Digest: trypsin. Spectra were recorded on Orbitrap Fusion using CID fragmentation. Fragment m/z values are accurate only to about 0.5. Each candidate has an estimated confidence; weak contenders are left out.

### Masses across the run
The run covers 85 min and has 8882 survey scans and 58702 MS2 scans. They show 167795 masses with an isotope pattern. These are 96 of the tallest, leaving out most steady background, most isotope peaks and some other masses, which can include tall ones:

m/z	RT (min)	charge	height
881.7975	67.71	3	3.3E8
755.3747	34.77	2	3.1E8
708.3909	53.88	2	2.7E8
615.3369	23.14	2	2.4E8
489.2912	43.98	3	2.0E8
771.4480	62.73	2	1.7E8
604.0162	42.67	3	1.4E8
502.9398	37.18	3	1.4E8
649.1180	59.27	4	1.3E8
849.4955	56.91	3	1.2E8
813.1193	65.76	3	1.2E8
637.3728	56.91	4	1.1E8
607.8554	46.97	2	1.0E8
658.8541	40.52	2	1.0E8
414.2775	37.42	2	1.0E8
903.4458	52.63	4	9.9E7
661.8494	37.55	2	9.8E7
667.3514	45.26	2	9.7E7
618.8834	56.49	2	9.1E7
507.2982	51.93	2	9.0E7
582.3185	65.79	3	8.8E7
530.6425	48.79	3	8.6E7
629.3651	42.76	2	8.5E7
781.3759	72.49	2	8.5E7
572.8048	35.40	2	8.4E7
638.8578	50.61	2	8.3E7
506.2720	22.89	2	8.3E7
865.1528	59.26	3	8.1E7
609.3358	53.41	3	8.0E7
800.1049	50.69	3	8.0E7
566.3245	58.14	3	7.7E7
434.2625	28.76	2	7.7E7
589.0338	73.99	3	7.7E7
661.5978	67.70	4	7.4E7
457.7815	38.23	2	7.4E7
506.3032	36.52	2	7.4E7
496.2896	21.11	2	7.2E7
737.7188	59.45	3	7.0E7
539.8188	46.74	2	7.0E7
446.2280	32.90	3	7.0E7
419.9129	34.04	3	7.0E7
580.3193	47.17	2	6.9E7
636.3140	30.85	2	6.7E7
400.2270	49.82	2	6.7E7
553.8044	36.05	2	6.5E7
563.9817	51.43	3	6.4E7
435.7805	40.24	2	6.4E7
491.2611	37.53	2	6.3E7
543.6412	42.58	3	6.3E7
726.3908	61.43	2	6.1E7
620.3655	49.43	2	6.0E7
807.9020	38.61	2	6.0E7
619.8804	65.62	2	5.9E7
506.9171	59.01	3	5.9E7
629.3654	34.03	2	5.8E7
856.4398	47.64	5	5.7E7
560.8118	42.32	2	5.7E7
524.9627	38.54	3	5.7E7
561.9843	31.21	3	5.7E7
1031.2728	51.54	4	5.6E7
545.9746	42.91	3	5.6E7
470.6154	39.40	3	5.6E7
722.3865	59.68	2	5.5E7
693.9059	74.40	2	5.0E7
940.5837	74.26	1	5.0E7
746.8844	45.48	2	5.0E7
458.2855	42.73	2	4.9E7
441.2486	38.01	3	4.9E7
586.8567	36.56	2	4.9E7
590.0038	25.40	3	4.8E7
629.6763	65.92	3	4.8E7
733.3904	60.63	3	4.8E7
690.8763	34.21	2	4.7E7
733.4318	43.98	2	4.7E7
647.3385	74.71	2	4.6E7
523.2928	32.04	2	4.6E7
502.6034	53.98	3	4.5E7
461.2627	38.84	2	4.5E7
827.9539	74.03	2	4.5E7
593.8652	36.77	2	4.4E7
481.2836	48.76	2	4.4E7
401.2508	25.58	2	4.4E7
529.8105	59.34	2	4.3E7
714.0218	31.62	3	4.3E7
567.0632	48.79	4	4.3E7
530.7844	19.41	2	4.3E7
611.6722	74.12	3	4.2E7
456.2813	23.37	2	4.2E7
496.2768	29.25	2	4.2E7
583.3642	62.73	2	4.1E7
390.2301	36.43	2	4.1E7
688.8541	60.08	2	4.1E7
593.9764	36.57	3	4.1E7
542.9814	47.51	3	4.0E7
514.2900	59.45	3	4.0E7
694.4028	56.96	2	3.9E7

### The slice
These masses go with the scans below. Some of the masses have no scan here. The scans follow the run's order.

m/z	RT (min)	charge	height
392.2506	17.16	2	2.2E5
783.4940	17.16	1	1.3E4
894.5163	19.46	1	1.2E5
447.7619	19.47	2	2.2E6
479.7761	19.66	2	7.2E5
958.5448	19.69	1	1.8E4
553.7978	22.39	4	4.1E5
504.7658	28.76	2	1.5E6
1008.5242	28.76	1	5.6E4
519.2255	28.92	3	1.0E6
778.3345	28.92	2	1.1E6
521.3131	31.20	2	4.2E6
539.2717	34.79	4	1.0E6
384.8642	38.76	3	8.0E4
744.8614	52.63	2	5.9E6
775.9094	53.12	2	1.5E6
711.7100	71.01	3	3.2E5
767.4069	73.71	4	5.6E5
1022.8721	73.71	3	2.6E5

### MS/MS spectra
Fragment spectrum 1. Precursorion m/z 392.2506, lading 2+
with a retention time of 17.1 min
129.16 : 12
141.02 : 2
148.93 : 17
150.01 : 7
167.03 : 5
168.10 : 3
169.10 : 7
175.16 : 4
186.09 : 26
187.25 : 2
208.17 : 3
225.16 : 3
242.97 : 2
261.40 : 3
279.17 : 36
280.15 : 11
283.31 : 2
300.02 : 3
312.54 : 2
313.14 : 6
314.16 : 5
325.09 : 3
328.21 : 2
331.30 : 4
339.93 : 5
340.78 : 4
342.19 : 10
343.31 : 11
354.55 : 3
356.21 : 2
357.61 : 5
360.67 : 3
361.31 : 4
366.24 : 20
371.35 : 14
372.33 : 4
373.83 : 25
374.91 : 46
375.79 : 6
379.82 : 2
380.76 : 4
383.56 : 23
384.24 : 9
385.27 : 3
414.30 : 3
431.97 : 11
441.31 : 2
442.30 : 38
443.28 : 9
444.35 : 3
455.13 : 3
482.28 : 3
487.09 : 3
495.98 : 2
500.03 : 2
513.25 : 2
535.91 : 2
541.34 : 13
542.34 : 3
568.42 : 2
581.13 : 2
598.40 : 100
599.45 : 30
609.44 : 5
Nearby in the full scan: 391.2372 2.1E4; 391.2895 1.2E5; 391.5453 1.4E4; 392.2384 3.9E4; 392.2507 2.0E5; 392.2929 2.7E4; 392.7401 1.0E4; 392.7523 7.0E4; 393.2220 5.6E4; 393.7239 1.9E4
Assignments: 175.16 y1 +R, 371.35 y3 +PV, 442.30 y4 +A, 541.34 y5 +V, 598.40 y6 +G, 186.09 b2 +GK, 342.19 b4 +GV, 609.44 b7 +APV, 169.10 b2-NH3, 225.16 b3-H2O, 383.56 parent-H2O++, 372.33 y3 isotope, 443.28 y4 isotope, 542.34 y5 isotope, 599.45 y6 isotope
Candidate sequences:
#1 GKGVAPVR (high, 98%)

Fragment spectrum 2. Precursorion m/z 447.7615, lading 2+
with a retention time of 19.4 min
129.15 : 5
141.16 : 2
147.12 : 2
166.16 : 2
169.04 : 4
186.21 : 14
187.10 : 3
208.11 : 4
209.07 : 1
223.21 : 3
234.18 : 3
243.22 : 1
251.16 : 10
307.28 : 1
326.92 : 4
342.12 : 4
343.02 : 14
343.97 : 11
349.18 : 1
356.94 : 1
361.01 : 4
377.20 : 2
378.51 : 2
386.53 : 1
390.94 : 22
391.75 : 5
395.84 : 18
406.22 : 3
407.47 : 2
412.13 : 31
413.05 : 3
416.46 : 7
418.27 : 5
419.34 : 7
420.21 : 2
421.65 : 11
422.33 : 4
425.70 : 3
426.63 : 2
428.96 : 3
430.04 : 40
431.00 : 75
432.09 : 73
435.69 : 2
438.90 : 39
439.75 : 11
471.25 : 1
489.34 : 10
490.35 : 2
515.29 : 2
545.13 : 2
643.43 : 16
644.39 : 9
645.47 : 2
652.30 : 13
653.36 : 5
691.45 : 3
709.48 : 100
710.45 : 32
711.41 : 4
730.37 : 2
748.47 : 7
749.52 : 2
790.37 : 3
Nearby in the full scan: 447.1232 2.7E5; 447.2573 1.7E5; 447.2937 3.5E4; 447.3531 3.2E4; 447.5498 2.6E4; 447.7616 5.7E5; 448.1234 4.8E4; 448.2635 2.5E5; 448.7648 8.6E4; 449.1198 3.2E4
Assignments: 418.27 y4, 489.34 y5 +A, 652.30 y6 +Y, 326.92 y6++, 709.48 y7 +G, 419.34 y8++ +K, 186.21 b2 +GK, 406.22 b4 +GY, 748.47 b8, 129.15 y1-H2O, 691.45 y7-H2O, 730.37 b8-H2O, 438.90 parent-H2O++, 490.35 y5 isotope, 653.36 y6 isotope, 710.45 y7 isotope, 749.52 b8 isotope
Candidate sequences:
#1 GKGYAGTIK (high, 98%)

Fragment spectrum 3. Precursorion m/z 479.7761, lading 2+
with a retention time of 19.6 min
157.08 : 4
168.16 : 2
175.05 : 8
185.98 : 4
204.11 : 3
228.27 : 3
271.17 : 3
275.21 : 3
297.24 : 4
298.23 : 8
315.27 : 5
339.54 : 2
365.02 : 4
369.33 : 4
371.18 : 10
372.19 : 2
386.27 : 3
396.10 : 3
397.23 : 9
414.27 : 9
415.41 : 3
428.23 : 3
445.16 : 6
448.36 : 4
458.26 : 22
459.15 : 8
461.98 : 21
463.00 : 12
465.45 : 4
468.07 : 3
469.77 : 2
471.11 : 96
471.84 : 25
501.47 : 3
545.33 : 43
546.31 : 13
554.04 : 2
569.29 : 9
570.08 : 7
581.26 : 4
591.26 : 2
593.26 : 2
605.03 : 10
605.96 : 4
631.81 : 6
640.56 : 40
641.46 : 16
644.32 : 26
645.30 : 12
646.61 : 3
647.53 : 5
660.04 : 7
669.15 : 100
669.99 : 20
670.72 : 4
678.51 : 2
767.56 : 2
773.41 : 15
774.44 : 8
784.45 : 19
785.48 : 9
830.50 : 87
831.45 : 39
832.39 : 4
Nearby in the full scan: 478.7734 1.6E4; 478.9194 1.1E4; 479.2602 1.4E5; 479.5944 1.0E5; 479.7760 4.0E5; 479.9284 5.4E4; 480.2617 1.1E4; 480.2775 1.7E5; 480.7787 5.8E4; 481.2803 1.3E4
Assignments: 175.05 y1 +R, 371.18 y3 +PV, 458.26 y4 +S, 545.33 y5 +S, 644.32 y6 +V, 773.41 y7 +E, 830.50 y8 +G, 315.27 b3 +KGE, 414.27 b4 +V, 784.45 b8, 157.08 y1-H2O, 168.16 b2-H2O, 297.24 b3-H2O, 298.23 b3-NH3, 397.23 b4-NH3, 386.27 a4, 471.11 parent-H2O++, 372.19 y3 isotope, 415.41 b4 isotope, 459.15 y4 isotope, 546.31 y5 isotope, 645.30 y6 isotope, 774.44 y7 isotope, 785.48 b8 isotope, 831.45 y8 isotope
Candidate sequences:
#1 KGEVSSPVR (high, 99%)

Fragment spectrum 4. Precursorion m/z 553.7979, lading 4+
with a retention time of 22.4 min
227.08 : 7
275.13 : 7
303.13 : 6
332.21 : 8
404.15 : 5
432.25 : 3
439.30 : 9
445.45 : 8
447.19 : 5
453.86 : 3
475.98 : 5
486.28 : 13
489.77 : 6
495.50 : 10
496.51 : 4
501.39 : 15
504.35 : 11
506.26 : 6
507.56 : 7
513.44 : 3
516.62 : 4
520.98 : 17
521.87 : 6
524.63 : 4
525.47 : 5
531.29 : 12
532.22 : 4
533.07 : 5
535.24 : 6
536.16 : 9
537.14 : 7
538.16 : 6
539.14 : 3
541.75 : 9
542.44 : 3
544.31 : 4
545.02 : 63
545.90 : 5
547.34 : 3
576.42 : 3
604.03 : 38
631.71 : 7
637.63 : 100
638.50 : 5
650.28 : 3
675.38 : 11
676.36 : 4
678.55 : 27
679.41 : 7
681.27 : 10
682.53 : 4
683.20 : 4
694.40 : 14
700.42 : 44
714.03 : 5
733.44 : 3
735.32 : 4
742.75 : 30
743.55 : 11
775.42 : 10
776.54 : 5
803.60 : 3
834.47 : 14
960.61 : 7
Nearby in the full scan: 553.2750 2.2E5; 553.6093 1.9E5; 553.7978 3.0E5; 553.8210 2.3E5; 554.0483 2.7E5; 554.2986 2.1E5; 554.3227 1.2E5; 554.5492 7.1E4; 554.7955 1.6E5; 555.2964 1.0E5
Assignments: 547.34 y5, 604.03 y6 +G, 735.32 y7 +M, 675.38 b14++
Candidate sequences:
#1 VNNPATGEIIGSVPKMGAAETR (low, 50%)

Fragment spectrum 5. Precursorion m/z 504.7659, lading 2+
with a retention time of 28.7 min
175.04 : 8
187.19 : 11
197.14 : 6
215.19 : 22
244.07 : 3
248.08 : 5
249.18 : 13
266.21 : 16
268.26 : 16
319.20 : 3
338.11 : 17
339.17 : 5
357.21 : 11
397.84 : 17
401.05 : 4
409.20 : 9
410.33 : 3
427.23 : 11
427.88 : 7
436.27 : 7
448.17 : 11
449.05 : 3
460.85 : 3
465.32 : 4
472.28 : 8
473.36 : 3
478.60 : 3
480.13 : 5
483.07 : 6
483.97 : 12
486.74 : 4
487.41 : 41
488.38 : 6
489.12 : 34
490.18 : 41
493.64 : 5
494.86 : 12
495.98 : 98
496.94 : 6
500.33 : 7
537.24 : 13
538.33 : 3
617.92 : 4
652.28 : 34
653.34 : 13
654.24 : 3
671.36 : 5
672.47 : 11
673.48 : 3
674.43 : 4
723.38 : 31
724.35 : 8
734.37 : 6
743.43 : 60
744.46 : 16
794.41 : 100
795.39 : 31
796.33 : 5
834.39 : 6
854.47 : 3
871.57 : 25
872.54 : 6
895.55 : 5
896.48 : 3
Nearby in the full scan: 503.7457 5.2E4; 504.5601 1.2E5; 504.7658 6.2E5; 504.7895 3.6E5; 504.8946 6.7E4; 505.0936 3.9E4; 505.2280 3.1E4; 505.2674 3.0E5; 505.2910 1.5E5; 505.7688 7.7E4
Assignments: 175.04 y1 +R, 338.11 y2 +Y, 409.20 y3 +A, 537.24 y4 +Q, 652.28 y5 +D, 723.38 y6 +A, 794.41 y7 +A, 397.84 y7++, 895.55 y8 +T, 448.17 y8++, 215.19 b2 +LT, 357.21 b4 +AA, 472.28 b5 +D, 671.36 b7 +QA, 834.39 b8 +Y, 197.14 b2-H2O, 268.26 b3-H2O, 187.19 a2, 495.98 parent-H2O++, 410.33 y3 isotope, 473.36 b5 isotope, 538.33 y4 isotope, 724.35 y6 isotope, 795.39 y7 isotope, 896.48 y8 isotope
Candidate sequences:
#1 LTAADQAYR (high, 99%)

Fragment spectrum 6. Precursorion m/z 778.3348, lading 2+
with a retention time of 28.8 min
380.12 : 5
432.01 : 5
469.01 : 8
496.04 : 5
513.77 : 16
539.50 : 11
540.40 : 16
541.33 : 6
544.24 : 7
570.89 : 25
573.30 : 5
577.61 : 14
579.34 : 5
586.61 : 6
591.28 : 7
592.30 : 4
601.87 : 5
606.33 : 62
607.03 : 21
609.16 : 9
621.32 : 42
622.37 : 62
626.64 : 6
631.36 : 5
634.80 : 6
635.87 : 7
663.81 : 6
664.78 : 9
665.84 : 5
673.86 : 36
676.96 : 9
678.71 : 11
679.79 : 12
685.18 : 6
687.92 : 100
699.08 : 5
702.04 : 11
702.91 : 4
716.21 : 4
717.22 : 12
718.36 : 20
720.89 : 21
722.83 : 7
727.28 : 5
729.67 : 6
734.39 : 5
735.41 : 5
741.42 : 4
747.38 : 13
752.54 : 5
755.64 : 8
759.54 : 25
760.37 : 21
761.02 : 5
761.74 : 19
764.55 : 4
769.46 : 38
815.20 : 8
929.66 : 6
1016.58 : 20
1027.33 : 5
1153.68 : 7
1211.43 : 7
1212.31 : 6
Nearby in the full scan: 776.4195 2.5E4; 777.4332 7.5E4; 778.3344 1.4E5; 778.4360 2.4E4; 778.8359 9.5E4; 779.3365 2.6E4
Assignments: 1016.58 y8, 577.61 y9++ +H, 634.80 y10++ +D, 720.89 y12++ +AT, 540.40 b5, 741.42 b7 +SN, 513.77 b9++ +RE, 570.89 b10++ +N, 1211.43 b11 +A, 606.33 b11++, 687.92 b12++ +Y, 609.16 b6-H2O, 769.46 parent-H2O++, 541.33 b5 isotope, 1212.31 b11 isotope
Candidate sequences:
#1 DATDHSNRENAYY (high, 99%)

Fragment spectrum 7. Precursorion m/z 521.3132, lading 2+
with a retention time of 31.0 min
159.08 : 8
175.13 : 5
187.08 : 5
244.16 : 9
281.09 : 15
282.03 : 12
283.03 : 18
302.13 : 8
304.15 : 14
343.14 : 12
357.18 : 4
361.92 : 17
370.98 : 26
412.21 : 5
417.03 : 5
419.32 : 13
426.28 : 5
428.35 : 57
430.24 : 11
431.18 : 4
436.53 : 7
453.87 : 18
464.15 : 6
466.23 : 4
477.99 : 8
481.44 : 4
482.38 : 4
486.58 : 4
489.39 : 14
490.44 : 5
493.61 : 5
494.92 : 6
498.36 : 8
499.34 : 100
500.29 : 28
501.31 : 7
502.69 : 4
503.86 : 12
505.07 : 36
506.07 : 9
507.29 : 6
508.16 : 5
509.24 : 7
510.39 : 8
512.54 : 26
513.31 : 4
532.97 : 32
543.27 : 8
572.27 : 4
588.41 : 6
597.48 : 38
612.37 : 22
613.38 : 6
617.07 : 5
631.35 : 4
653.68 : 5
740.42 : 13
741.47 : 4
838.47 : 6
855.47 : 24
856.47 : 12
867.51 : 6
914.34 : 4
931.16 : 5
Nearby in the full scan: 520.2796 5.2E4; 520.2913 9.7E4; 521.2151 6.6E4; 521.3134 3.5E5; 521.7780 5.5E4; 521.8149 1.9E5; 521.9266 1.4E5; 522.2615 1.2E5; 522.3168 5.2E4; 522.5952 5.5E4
Assignments: 175.13 y1 +R, 499.34 y4 +PKV, 612.37 y5 +L, 740.42 y6 +Q, 370.98 y6++, 855.47 y7 +D, 428.35 y7++, 187.08 b2 +SV, 302.13 b3 +D, 430.24 b4 +Q, 543.27 b5 +L, 867.51 b8 +PKV, 838.47 y7-NH3, 419.32 y7-H2O++, 412.21 b4-H2O, 159.08 a2, 512.54 parent-H2O++, 500.29 y4 isotope, 613.38 y5 isotope, 741.47 y6 isotope, 856.47 y7 isotope
Candidate sequences:
#1 SVDQLPKVR (high, 99%)

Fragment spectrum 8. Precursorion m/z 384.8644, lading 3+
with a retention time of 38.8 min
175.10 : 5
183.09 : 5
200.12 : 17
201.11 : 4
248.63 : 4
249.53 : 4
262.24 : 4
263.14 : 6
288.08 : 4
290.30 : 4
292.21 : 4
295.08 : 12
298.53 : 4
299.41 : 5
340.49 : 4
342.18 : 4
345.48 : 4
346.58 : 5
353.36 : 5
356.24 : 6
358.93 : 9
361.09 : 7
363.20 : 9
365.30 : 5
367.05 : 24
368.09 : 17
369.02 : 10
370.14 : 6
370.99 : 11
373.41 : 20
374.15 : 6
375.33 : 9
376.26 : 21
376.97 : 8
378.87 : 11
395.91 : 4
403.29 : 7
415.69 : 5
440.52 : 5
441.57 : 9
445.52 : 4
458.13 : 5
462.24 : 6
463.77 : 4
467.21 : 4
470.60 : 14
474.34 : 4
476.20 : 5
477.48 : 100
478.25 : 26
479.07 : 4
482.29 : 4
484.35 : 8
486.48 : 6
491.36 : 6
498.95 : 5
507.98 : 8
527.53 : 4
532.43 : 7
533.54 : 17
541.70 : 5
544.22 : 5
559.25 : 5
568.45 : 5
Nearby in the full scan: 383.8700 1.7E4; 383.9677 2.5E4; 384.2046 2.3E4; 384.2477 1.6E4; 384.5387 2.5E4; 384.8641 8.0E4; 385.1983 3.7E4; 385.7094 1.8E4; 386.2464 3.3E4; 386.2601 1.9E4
Assignments: -
Candidate sequences: unknown

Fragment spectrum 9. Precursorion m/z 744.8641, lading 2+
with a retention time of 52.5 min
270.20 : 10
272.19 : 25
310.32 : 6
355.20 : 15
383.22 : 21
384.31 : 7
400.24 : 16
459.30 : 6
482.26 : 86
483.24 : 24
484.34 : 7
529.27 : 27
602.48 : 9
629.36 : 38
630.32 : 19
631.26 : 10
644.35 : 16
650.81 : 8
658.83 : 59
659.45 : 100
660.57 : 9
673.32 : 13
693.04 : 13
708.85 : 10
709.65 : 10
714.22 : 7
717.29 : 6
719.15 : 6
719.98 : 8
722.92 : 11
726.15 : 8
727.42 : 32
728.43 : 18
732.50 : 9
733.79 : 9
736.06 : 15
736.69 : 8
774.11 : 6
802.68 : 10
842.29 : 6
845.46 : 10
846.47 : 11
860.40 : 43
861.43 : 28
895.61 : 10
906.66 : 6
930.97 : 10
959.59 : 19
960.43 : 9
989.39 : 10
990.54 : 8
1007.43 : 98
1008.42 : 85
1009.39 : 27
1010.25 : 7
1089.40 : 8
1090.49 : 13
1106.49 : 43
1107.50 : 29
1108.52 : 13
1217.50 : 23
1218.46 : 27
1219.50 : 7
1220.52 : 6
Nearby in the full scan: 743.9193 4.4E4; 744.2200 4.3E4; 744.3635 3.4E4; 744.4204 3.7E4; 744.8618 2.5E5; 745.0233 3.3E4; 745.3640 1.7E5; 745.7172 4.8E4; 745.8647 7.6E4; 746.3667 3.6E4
Assignments: 272.19 y2 +PR, 400.24 y3 +Q, 529.27 y4 +E, 644.35 y5 +D, 860.40 y7 +DT, 1007.43 y8 +F, 1106.49 y9 +V, 658.83 y11++ +PI, 270.20 b3 +GDP, 383.22 b4 +I, 482.26 b5 +V, 629.36 b6 +F, 845.46 b8 +DT, 1217.50 b11 +DEQ, 842.29 y7-H2O, 989.39 y8-H2O, 355.20 a4, 736.06 parent-H2O++, 384.31 b4 isotope, 483.24 b5 isotope, 630.32 b6 isotope, 861.43 y7 isotope, 990.54 y8-H2O isotope, 1107.50 y9 isotope
Candidate sequences:
#1 GDPIVFDTDEQPR (high, 99%)

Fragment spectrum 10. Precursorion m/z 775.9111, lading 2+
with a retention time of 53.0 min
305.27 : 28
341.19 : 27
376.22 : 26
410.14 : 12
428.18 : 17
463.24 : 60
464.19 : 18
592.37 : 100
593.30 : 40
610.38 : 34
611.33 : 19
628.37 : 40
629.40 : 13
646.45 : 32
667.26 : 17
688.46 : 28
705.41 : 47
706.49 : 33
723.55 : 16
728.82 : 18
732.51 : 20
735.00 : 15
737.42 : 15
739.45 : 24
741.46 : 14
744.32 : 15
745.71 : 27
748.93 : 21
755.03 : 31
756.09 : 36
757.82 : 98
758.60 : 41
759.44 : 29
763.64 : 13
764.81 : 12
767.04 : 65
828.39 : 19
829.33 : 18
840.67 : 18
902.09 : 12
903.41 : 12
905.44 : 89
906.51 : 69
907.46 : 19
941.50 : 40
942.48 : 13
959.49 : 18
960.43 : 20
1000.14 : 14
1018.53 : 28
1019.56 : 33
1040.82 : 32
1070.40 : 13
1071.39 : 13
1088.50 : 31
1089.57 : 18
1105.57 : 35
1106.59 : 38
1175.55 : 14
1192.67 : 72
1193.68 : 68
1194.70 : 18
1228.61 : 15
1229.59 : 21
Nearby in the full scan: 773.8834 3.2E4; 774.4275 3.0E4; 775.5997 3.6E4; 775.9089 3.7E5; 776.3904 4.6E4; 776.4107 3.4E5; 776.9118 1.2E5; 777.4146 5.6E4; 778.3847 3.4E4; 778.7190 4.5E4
Assignments: 305.27 y3 +SAK, 376.22 y4 +A, 463.24 y5 +S, 592.37 y6 +E, 705.41 y7 +I, 905.44 y9 +EA, 1018.53 y10 +L, 1105.57 y11 +S, 1192.67 y12 +S, 732.51 y15++ +ATV, 959.49 b10, 1088.50 b11 +E, 1175.55 b12 +S, 341.19 b4-H2O, 428.18 b5-H2O, 628.37 b7-H2O, 828.39 b9-H2O, 941.50 b10-H2O, 1228.61 b13-H2O, 646.45 b7 or y13++, 767.04 parent-H2O++, 464.19 y5 isotope, 593.30 y6 isotope, 629.40 b7-H2O isotope, 942.48 b10-H2O isotope, 1089.57 b11 isotope, 1193.68 y12 isotope
Candidate sequences:
#1 SATVSSLEAIESASAK (high, 99%)

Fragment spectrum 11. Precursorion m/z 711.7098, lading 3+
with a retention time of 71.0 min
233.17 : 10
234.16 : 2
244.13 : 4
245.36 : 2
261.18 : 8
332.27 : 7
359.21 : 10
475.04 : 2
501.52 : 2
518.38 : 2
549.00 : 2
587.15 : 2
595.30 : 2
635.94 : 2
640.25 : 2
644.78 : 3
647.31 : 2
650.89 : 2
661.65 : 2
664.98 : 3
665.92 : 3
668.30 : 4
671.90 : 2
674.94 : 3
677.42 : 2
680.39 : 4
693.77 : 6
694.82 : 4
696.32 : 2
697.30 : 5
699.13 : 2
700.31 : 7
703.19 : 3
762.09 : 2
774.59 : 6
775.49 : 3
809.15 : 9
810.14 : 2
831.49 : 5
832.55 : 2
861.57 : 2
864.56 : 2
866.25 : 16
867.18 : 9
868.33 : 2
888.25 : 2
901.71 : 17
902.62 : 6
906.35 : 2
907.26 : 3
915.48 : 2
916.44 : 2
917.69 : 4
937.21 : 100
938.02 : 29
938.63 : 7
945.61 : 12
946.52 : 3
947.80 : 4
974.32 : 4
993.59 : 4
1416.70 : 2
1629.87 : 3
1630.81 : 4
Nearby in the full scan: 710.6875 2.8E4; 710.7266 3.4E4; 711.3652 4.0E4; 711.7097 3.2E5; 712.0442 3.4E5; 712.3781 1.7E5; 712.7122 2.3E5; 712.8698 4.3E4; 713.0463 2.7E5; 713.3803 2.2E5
Assignments: 244.13 y2 +PK, 359.21 y3 +D, 650.89 y11++, 866.25 y15++, 901.71 y16++ +A, 937.21 y17++ +A, 993.59 y18++ +L, 261.18 b2 +FL, 332.27 b3 +A, 518.38 b5 +AD, 888.25 b16++, 945.61 b17++ +D, 700.31 y6-H2O, 233.17 a2
Candidate sequences:
#1 FLAADGEELLLSRPFDDPK (high, 99%)

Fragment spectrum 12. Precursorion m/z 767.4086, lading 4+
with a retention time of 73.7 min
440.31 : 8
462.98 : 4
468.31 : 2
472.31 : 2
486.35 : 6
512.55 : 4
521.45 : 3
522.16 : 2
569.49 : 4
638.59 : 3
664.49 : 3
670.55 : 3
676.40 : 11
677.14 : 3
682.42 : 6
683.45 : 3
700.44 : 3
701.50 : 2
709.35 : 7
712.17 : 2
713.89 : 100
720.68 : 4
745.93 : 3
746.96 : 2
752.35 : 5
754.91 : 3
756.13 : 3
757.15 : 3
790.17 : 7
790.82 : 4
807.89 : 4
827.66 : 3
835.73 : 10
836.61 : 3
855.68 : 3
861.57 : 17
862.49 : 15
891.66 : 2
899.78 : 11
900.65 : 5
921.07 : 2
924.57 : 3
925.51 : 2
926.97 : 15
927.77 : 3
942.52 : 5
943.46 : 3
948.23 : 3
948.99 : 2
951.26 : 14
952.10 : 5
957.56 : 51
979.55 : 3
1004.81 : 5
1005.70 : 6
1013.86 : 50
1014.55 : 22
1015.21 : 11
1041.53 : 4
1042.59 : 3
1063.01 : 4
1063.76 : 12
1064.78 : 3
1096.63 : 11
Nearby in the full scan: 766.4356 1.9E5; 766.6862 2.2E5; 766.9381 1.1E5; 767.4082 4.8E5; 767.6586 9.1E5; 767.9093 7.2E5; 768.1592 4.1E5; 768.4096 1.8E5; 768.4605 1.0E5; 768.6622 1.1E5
Assignments: 957.56 y8, 835.73 y15++, 899.78 y16++ +Q, 1013.86 y18++ +LD, 676.40 y18+++, 861.57 y23+++, 926.97 y25+++ +PV, 486.35 b5, 700.44 b7 +TI, 942.52 b9 +NQ, 1041.53 b10 +V, 468.31 b5-H2O, 943.46 b9 isotope, 1042.59 b10 isotope
Candidate sequences:
#1 MGTPVTINQVLDQETAQLVAEEMGHKVK (fairly high, 90%)

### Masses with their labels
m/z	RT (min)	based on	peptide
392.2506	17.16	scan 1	GKGVAPVR
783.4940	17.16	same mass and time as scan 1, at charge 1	GKGVAPVR
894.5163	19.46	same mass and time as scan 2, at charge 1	GKGYAGTIK
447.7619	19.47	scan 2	GKGYAGTIK
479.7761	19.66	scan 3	KGEVSSPVR
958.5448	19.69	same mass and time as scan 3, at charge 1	KGEVSSPVR
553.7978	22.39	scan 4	VNNPATGEIIGSVPKMGAAETR (only a guess)
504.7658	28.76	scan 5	LTAADQAYR
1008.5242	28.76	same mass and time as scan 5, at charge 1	LTAADQAYR
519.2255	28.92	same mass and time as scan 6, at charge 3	DATDHSNRENAYY
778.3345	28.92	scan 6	DATDHSNRENAYY
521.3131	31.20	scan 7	SVDQLPKVR
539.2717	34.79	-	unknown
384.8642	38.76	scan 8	unknown
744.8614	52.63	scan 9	GDPIVFDTDEQPR
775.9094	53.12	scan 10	SATVSSLEAIESASAK
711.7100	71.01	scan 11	FLAADGEELLLSRPFDDPK
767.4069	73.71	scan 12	MGTPVTINQVLDQETAQLVAEEMGHKVK
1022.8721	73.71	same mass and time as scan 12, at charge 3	MGTPVTINQVLDQETAQLVAEEMGHKVK